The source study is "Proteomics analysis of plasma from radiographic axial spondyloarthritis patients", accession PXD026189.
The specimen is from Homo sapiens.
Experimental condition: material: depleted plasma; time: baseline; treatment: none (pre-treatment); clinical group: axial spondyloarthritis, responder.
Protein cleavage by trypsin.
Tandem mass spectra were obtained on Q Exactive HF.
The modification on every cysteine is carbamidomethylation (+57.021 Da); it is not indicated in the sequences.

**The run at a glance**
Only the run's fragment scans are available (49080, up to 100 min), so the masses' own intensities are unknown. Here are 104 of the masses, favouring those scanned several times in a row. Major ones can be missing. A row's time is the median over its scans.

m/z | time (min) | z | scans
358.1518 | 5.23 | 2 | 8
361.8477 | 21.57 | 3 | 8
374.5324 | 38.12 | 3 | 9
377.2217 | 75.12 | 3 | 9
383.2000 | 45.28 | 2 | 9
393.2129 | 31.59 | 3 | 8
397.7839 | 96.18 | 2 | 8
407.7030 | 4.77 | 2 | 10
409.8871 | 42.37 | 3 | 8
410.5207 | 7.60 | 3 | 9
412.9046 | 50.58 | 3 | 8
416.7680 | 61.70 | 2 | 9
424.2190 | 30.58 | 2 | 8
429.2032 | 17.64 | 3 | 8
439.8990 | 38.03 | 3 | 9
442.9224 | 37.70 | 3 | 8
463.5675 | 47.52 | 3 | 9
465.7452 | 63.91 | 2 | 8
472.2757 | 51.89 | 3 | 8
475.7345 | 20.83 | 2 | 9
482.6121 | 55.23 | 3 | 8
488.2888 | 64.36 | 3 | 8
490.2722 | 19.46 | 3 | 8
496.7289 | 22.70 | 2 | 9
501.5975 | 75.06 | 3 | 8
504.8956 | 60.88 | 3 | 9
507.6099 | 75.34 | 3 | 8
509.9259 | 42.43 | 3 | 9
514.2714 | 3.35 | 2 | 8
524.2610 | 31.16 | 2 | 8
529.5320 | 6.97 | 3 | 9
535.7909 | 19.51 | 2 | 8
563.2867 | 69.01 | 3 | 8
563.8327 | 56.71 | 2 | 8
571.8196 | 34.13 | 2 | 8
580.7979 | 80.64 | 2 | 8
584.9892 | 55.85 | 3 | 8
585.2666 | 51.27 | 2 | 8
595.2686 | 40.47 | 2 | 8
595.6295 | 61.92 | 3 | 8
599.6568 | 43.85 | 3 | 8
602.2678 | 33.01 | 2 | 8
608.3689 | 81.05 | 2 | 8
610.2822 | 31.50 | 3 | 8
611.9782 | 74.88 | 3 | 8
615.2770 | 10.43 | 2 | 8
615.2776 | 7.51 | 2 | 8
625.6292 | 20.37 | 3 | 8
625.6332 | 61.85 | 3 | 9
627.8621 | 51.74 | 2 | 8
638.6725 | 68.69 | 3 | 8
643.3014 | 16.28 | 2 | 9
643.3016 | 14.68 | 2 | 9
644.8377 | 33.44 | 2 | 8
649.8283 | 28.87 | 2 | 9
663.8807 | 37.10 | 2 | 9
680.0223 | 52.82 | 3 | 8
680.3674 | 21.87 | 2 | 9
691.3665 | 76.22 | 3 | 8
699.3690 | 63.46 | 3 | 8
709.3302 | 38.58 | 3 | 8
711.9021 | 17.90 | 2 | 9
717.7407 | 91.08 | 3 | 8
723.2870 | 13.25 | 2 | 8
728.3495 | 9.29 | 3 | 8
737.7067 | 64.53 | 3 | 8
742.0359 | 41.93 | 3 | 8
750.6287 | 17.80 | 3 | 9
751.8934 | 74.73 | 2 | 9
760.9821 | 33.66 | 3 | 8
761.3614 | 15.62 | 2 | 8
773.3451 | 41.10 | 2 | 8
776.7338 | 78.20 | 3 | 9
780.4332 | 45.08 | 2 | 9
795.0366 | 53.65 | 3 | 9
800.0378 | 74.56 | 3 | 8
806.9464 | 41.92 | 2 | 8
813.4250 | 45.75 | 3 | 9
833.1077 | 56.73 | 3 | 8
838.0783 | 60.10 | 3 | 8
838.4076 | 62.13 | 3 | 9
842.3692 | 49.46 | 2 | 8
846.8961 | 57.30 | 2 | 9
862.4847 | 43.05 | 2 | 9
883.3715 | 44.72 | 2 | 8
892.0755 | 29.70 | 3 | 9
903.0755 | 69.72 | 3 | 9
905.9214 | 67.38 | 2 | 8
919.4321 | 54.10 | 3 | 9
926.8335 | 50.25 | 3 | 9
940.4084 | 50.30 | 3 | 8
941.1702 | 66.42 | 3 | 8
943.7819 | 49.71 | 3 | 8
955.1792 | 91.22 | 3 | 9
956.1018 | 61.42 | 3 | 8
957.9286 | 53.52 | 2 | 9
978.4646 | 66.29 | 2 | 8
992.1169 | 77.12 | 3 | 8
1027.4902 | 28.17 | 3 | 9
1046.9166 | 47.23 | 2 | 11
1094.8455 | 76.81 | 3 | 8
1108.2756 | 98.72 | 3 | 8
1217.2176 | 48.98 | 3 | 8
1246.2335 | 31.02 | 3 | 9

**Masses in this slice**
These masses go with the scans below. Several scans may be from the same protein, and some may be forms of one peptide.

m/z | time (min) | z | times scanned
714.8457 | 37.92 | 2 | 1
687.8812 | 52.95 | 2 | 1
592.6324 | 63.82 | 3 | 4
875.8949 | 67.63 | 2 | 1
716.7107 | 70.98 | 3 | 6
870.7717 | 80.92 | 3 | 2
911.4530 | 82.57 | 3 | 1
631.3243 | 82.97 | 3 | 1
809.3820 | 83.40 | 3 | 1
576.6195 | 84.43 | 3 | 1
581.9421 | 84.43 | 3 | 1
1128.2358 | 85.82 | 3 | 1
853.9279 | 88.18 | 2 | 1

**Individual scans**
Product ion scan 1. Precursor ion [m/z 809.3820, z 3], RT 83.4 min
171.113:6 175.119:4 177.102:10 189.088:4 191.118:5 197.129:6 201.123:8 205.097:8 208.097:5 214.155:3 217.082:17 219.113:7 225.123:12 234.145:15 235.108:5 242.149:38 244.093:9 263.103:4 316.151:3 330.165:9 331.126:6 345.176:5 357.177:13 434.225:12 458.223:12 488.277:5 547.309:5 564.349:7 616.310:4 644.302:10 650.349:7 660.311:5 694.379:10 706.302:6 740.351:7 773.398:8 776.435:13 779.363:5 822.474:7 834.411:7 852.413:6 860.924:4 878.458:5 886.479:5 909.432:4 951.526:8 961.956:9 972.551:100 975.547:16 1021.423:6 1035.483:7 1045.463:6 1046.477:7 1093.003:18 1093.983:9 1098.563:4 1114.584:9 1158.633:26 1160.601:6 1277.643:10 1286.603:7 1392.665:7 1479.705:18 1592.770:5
Ions assigned: 214.155 is a2, 225.123 is b2-NH3, 234.145 is y2, 242.149 is b2, 316.151 is int. LSD, 331.126 is int. SDQ, 345.176 is y3-H2O, 357.177 is b3, 434.225 is y4, 547.309 is y5, 694.379 is y6, 706.302 is b6, 740.351 is y12(2+), 822.474 is y7, 852.413 is y14-NH3(2+), 860.924 is y14(2+), 909.432 is y15-H2O(2+), 951.526 is y8, 961.956 is y16(2+), 1035.483 is y17(2+), 1093.003 is y18(2+), 1114.584 is y9, 1277.643 is y10, 1392.665 is y11, 1479.705 is y12, 1592.770 is y13
ID: LQDFSDQLSDYYEKFIAESK, probability 99%

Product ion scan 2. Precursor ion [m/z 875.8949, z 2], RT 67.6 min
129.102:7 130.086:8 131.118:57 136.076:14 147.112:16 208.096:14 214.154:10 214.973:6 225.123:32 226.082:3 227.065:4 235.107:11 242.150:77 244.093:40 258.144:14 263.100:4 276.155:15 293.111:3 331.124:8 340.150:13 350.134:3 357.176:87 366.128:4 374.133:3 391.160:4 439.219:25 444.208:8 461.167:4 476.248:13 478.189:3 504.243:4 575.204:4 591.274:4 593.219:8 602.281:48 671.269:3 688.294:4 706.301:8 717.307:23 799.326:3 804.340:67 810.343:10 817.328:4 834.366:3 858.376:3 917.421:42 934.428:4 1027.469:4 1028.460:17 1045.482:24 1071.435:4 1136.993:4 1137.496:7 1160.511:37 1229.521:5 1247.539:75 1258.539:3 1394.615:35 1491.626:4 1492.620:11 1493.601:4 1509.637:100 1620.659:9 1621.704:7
Against scan 1, the neutral mass is about 675.35 Da lighter. Recurring here: that scan's b2, b3 and b6. Moved by the same mass: scan 1's y10 to 602.281 (y4 here), y11 to 717.307 (y5 here), y12 to 804.340 (y6 here), y13 to 917.421 (y7 here).
Ions assigned: 129.102 is y1-H2O, 130.086 is y1-NH3, 136.076 is imm. Y, 147.112 is y1, 214.154 is a2, 225.123 is b2-NH3, 235.107 is int. FS, 242.150 is b2, 244.093 is int. QD, 258.144 is y2-H2O, 263.100 is int. DF, 276.155 is y2, 293.111 is int. YE, 331.124 is int. SDQ, 340.150 is b3-NH3, 350.134 is int. DFS, 357.176 is b3, 366.128 is int. SDY, 391.160 is int. QDF, 439.219 is y3, 444.208 is int. SDQL, 476.248 is a4, 478.189 is int. QDFS, 504.243 is b4, 591.274 is b5, 602.281 is y4, 688.294 is b6-H2O, 706.301 is b6, 717.307 is y5, 804.340 is y6, 810.343 is y13-H2O(2+), 817.328 is b7-NH3, 834.366 is b7, 917.421 is y7, 1027.469 is y8-H2O, 1028.460 is y8-NH3, 1045.482 is y8, 1160.511 is y9, 1229.521 is y10-H2O, 1247.539 is y10, 1394.615 is y11, 1491.626 is y12-H2O, 1492.620 is y12-NH3, 1509.637 is y12, 1620.659 is y13-NH3
ID: LQDFSDQLSDYYEK, probability 99%

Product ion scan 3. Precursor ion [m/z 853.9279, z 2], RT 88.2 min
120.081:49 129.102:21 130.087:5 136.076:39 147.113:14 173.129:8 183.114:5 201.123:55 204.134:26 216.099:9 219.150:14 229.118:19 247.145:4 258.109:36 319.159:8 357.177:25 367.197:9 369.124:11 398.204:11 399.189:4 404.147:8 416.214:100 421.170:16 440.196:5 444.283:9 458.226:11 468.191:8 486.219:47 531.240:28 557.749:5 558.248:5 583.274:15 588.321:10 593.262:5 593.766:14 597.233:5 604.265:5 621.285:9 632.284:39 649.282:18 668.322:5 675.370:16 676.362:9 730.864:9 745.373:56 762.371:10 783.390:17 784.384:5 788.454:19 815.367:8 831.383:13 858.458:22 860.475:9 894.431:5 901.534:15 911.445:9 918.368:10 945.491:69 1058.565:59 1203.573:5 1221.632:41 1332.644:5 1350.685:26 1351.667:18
Ions assigned: 129.102 is y1-H2O, 130.087 is y1-NH3, 136.076 is imm. Y, 147.113 is y1, 201.123 is a2, 204.134 is y2, 229.118 is b2, 258.109 is int. QE, 319.159 is y3, 357.177 is b3, 398.204 is y4-H2O, 399.189 is y4-NH3, 416.214 is y4, 421.170 is int. QEY, 458.226 is a4, 486.219 is b4, 531.240 is y5, 621.285 is a5, 632.284 is y6, 649.282 is b5, 730.864 is y13-H2O(2+), 745.373 is y7, 762.371 is b6, 831.383 is b7-H2O, 858.458 is y8, 945.491 is y9, 1058.565 is y10, 1221.632 is y11, 1350.685 is y12
ID: N(+0.98)IQEYLSILTDPDGK, probability 98%

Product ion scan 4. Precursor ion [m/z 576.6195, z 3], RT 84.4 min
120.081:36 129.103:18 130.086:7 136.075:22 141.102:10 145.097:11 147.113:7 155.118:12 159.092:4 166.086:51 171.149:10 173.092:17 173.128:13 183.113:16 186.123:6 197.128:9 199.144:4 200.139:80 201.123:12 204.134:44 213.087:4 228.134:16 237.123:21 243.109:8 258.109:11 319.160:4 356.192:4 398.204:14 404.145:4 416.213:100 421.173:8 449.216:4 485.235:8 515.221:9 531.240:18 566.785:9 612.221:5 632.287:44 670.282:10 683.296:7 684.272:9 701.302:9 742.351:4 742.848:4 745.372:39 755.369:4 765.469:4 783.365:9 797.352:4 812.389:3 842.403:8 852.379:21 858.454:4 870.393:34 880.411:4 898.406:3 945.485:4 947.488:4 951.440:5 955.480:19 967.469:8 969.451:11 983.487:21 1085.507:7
Compared with scan 3, the neutral mass is about 21.00 Da heavier. The peaks in common include that scan's y2, y3, y4, y5, y6, y7, y8 and y9. Shifted by that mass: scan 3's b5 to 670.282, b6 to 783.365.
Ions assigned: 129.103 is y1-H2O, 130.086 is y1-NH3, 136.075 is imm. Y, 147.113 is y1, 173.128 is int. LS-CO, 183.113 is int. LS-H2O, 186.123 is y2-H2O, 200.139 is a2, 201.123 is int. LS, 204.134 is y2, 213.087 is int. DP, 228.134 is b2, 319.160 is y3, 356.192 is b3, 398.204 is y4-H2O, 416.213 is y4, 531.240 is y5, 632.287 is y6, 670.282 is b5, 742.351 is y13-NH3(2+), 742.848 is y13-NH3(2+) M+1, 745.372 is y7, 755.369 is a6, 783.365 is b6, 842.403 is a7, 852.379 is b7-H2O, 858.454 is y8, 870.393 is b7, 945.485 is y9, 955.480 is a8, 983.487 is b8
ID: NIQEYLSILTDPDGK + a sodium ion in place of a proton (+21.982 Da) (site open), probability 90%

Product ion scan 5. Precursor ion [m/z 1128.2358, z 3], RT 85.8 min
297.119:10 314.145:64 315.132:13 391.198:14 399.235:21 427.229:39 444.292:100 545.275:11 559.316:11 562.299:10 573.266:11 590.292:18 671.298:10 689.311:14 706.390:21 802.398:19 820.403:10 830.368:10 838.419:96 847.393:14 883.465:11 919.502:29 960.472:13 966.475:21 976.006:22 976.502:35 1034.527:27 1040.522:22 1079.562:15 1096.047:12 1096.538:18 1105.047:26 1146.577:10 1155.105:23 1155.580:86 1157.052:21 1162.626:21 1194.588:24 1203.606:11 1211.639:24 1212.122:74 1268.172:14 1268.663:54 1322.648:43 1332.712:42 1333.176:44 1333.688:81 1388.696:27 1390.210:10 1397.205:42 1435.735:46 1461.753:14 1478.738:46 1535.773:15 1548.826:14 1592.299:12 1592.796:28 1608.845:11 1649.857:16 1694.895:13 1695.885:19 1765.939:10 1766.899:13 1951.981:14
Ions assigned: 297.119 is b3-NH3, 314.145 is b3, 315.132 is int. QEG, 391.198 is int. NLY, 399.235 is a4, 427.229 is b4, 444.292 is y4, 559.316 is y5, 562.299 is a5, 573.266 is b5-NH3, 590.292 is b5, 706.390 is y6, 830.368 is b7-NH3, 847.393 is b7, 919.502 is y8, 960.472 is b8, 976.502 is y18(2+), 1034.527 is y9, 1096.047 is y20-H2O(2+), 1096.538 is y20-NH3(2+), 1105.047 is y20(2+), 1146.577 is y21-H2O(2+), 1155.580 is y21(2+), 1162.626 is y10, 1203.606 is y22-NH3(2+), 1212.122 is y22(2+), 1268.663 is y23(2+), 1332.712 is y12, 1333.176 is y24(2+), 1333.688 is y24(2+) M+1, 1388.696 is y25-NH3(2+), 1397.205 is y25(2+), 1461.753 is y13, 1478.738 is y26(2+), 1592.299 is y28(2+), 1592.796 is y28(2+) M+1, 1608.845 is y14, 1695.885 is y15, 1766.899 is y16, 1951.981 is y18
ID: AQNLYQELLTQEGQASFQ(+0.98)GLKDNVFDGLVR, probability 65%; AQNLYQELLTQ(+0.98)EGQASFQGLKDNVFDGLVR, probability 20%; AQNLYQELLTQEGQ(+0.98)ASFQGLKDNVFDGLVR, probability 10%
Localization is not certain.

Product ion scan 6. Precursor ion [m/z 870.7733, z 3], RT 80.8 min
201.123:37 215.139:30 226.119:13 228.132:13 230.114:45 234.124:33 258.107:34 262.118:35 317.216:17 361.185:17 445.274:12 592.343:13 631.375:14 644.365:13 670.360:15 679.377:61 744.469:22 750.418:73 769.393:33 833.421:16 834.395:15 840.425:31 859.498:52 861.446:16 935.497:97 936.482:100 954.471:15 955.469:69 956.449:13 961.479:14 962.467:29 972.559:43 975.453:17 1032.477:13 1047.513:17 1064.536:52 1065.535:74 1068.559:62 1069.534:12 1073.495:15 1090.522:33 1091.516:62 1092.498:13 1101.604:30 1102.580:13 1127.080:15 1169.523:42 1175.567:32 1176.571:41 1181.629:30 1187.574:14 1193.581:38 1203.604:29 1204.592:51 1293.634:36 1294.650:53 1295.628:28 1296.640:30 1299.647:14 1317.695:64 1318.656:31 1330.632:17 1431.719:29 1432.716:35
Ions assigned: 226.119 is b2-H2O, 317.216 is y3, 445.274 is y4, 592.343 is y5, 670.360 is b6, 679.377 is y6, 750.418 is y7, 833.421 is b7, 861.446 is y8-H2O, 936.482 is y9, 961.479 is b8, 962.467 is y17-NH3(2+), 1047.513 is y10-H2O, 1065.535 is y10, 1073.495 is b9-NH3, 1090.522 is b9, 1175.567 is y11-H2O, 1176.571 is y11-NH3, 1193.581 is y11, 1203.604 is b10, 1294.650 is y12, 1299.647 is b11-NH3
ID: DKAQNLYQELLTQEGQ(+0.98)ASFQGLK, probability 70%; DKAQNLYQELLTQ(+0.98)EGQASFQGLK, probability 20%; DKAQNLYQ(+0.98)ELLTQEGQASFQGLK, probability 5%
Localization is not certain.

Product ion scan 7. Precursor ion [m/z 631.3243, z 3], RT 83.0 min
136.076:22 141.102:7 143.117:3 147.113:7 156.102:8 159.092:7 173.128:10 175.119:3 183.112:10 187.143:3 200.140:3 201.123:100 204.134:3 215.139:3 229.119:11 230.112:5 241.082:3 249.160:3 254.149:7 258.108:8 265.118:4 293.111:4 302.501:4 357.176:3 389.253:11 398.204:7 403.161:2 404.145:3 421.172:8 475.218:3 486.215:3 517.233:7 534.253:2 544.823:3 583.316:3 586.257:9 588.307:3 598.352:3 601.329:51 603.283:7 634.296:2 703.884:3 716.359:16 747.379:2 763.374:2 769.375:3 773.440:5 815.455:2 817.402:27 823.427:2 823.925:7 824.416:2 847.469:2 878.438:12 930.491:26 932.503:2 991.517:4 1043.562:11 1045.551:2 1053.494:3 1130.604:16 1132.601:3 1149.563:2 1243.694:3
Relative to scan 3, this peptide measures about 185.11 Da heavier. Shared peaks include scan 3's b2, b3, b4, y1 and y2. Shifted by that mass: that scan's y4 to 601.329 (y6 here), y5 to 716.359 (y7 here), y6 to 817.402 (y8 here), y7 to 930.491 (y9 here), y8 to 1043.562 (y10 here).
Ions assigned: 136.076 is imm. Y, 147.113 is y1, 187.143 is int. LT-CO, 201.123 is a2, 204.134 is y2, 215.139 is int. LT, 229.119 is b2, 230.112 is int. QE-CO, 258.108 is int. QE, 265.118 is int. EY-CO, 293.111 is int. EY, 357.176 is b3, 389.253 is y4, 398.204 is int. PDGK, 403.161 is int. QEY-H2O, 421.172 is int. QEY, 486.215 is b4, 534.253 is int. IQEY, 583.316 is y6-H2O, 601.329 is y6, 703.884 is y13(2+), 716.359 is y7, 817.402 is y8, 823.427 is y15-H2O(2+), 823.925 is y15-NH3(2+), 930.491 is y9, 1043.562 is y10, 1130.604 is y11, 1243.694 is y12
ID: N(+0.98)IQEYLSILTDPDGKGK, probability 95%

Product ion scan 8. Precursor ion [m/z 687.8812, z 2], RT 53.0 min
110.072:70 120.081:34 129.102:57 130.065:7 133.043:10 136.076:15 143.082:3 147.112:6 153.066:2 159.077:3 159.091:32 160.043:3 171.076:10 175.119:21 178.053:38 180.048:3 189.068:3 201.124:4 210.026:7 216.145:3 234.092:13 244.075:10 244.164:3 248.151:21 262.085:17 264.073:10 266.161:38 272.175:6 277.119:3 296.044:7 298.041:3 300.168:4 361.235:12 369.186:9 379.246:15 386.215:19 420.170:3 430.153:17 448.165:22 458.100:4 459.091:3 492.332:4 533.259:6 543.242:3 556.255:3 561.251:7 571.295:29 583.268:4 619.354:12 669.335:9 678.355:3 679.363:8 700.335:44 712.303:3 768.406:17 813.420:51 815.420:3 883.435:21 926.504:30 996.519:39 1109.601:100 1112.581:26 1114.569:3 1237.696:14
Ions assigned: 110.072 is imm. H, 136.076 is imm. Y, 175.119 is y1, 201.124 is int. IS, 248.151 is b2-H2O, 266.161 is b2, 361.235 is b3-H2O, 379.246 is b3, 492.332 is b4, 556.255 is y4, 619.354 is y10(2+), 669.335 is y5, 679.363 is prec-NH3(2+), 768.406 is y6, 883.435 is y7, 996.519 is y8, 1109.601 is y9, 1237.696 is y10
ID: HKLIDVISMYR, probability 99%

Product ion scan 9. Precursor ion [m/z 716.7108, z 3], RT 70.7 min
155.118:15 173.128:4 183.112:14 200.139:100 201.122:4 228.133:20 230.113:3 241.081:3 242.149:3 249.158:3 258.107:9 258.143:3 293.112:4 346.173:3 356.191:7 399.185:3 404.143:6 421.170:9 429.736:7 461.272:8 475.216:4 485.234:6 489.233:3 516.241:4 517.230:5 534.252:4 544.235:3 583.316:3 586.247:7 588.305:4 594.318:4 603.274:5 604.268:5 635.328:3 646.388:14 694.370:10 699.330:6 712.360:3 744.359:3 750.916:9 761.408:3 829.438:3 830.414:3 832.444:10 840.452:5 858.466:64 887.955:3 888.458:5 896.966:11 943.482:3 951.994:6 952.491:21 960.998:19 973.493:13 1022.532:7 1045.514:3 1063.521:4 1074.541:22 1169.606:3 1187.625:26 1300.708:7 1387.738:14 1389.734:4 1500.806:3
Ions assigned: 173.128 is int. LS-CO, 183.112 is int. LS-H2O, 200.139 is a2, 201.122 is int. LS, 228.133 is b2, 230.113 is int. QE-CO, 242.149 is int. IQ, 258.107 is int. QE, 258.143 is y2-H2O, 293.112 is int. EY, 356.191 is b3, 421.170 is int. QEY, 429.736 is y8(2+), 461.272 is y4, 485.234 is b4, 534.252 is int. IQEY, 583.316 is int. PDGKGK, 594.318 is y11(2+), 646.388 is y6, 694.370 is y13(2+), 744.359 is b6-NH3, 750.916 is y14(2+), 761.408 is y7, 832.444 is y15(2+), 840.452 is y8-H2O, 858.466 is y8, 887.955 is y16-H2O(2+), 888.458 is y16-NH3(2+), 896.966 is y16(2+), 943.482 is b8-H2O, 951.994 is y17-H2O(2+), 952.491 is y17-NH3(2+), 960.998 is y17(2+), 973.493 is y9, 1074.541 is y10, 1169.606 is y11-H2O, 1187.625 is y11, 1300.708 is y12, 1500.806 is y14
ID: NIQEYLSILTDPDGKGKEK, probability 99%

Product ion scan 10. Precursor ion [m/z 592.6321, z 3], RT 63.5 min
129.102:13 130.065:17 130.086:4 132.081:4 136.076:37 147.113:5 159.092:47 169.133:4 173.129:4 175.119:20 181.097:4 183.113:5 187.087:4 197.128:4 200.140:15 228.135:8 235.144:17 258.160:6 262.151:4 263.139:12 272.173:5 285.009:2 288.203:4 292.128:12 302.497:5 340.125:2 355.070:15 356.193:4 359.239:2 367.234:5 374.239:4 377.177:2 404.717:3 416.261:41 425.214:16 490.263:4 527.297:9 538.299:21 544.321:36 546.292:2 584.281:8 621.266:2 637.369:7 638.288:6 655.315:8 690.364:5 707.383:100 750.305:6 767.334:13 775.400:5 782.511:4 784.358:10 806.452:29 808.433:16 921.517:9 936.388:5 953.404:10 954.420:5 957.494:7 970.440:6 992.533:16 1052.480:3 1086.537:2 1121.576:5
Ions assigned: 136.076 is imm. Y, 159.092 is imm. W, 175.119 is y1, 200.140 is a2, 228.135 is b2, 235.144 is int. VY-CO, 263.139 is int. VY, 288.203 is y2, 292.128 is int. YQ, 356.193 is b3, 359.239 is y3, 416.261 is y4, 527.297 is y5-NH3, 544.321 is y5, 584.281 is b5, 638.288 is b6-NH3, 655.315 is b6, 690.364 is y6-NH3, 707.383 is y6, 767.334 is b7-NH3, 784.358 is b7, 806.452 is y7, 953.404 is b8-NH3, 970.440 is b8, 992.533 is y8, 1052.480 is b9-NH3, 1121.576 is y9
ID: NLQNNAEWVYQGAIR, probability 99%

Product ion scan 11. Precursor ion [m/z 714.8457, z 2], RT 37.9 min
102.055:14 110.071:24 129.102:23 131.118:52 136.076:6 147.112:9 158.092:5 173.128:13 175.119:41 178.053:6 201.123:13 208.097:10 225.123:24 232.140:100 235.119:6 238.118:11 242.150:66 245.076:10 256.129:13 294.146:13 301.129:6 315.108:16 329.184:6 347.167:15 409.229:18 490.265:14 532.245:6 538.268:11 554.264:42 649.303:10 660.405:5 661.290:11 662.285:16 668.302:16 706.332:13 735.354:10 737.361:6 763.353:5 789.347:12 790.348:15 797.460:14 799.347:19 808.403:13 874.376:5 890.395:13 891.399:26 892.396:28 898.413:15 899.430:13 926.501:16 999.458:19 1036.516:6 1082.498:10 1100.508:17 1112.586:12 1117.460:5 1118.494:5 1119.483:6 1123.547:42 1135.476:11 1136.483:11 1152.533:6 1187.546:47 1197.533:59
Ions assigned: 129.102 is y1-H2O, 136.076 is imm. Y, 147.112 is y1, 225.123 is b2-NH3, 242.150 is b2, 294.146 is y2, 329.184 is b3, 490.265 is y4-CH4SO, 554.264 is y4, 649.303 is y11-H2O(2+), 668.302 is y5, 706.332 is prec-NH3(2+), 799.347 is y6, 898.413 is y7, 999.458 is y8, 1036.516 is y9-CH4SO, 1082.498 is y9-H2O, 1100.508 is y9, 1123.547 is y10-CH4SO, 1187.546 is y10
ID: LQSTTVMNPYM(+15.99)K, probability 99%

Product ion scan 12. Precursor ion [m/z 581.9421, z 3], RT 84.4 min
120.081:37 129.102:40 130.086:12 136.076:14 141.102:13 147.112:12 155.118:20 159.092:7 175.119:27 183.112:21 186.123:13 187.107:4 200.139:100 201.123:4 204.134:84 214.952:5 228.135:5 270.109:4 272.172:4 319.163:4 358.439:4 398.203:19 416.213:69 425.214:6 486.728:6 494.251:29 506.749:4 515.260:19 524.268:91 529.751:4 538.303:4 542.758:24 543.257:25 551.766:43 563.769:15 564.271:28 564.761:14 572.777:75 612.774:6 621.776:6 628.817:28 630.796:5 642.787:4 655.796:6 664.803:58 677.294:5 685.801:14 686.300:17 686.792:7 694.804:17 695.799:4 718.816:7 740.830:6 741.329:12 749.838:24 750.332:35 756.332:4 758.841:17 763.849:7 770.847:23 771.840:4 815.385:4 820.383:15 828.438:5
Relative to scan 4, this peptide measures about 15.97 Da heavier. The peaks in common include scan 4's b2, y1, y2, y3 and y4.
Ions assigned: 129.102 is y1-H2O, 130.086 is y1-NH3, 136.076 is imm. Y, 147.112 is y1, 186.123 is y2-H2O, 187.107 is y2-NH3, 200.139 is a2, 204.134 is y2, 228.135 is b2, 270.109 is int. PDG, 319.163 is y3, 398.203 is y4-H2O, 416.213 is y4, 685.801 is y12-H2O(2+), 686.300 is y12-NH3(2+), 749.838 is y13-H2O(2+), 750.332 is y13-NH3(2+), 758.841 is y13(2+), 815.385 is y14(2+)
ID: NIQEYLSILTDPDGK with a calcium ion in place of two protons (+37.947 Da); the site is not settled, probability 90%

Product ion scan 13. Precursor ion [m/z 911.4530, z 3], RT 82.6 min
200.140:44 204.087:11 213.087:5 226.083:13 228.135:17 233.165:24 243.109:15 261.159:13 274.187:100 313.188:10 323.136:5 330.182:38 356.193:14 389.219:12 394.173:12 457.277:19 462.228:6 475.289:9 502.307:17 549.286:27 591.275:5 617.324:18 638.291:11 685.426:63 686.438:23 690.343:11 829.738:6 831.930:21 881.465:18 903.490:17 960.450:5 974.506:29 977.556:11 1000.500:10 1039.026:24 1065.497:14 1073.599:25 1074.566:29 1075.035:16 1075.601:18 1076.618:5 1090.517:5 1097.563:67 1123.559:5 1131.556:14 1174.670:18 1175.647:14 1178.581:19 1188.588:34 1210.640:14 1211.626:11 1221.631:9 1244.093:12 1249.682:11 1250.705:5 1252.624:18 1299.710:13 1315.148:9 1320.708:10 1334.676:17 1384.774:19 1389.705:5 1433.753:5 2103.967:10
Ions assigned: 200.140 is a2, 228.135 is b2, 274.187 is y2, 356.193 is b3, 389.219 is y3, 502.307 is y4, 617.324 is y5, 638.291 is b6-NH3, 831.930 is y14(2+), 881.465 is y15(2+), 974.506 is y16(2+), 1000.500 is b17(2+), 1039.026 is y17(2+), 1131.556 is y19(2+), 1188.588 is y20(2+), 1244.093 is y21-NH3(2+), 1252.624 is y21(2+)
ID: NLQNNAEWVYQ(+0.98)GAIRQIDDIDVR selected as M+1, probability 90%

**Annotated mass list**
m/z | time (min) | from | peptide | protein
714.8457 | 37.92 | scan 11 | LQSTTVMNPYM(+15.99)K | APOB
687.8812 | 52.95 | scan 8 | HKLIDVISMYR | APOB
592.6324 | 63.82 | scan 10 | NLQNNAEWVYQGAIR | APOB
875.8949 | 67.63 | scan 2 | LQDFSDQLSDYYEK | APOB
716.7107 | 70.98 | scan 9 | NIQEYLSILTDPDGKGKEK | APOB
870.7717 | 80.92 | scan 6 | DKAQNLYQELLTQEGQ(+0.98)ASFQGLK (site uncertain) | APOB
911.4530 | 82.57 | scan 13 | NLQNNAEWVYQ(+0.98)GAIRQIDDIDVR selected as M+1 | APOB
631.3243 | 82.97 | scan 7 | N(+0.98)IQEYLSILTDPDGKGK | APOB
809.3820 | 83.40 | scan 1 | LQDFSDQLSDYYEKFIAESK | APOB
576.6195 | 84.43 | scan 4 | NIQEYLSILTDPDGK + a sodium ion in place of a proton (+21.982 Da) (site open) | APOB
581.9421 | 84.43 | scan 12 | NIQEYLSILTDPDGK + a calcium ion in place of two protons (+37.947 Da) (site open) | APOB
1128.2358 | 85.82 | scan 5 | AQNLYQELLTQEGQASFQ(+0.98)GLKDNVFDGLVR (site uncertain) | APOB
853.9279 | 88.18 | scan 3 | N(+0.98)IQEYLSILTDPDGK | APOB

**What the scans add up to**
- Scans 1, 2, 3, 4, 5, 6, 7, 8, 9, 10, 11, 12 and 13: 11 peptides of Apolipoprotein B-100 (APOB, P04114). These scans cover residues 4107-4129, 4146-4177, 4260-4270, 4447-4465, 4499-4518 and 4542-4553 of its 4563 residues.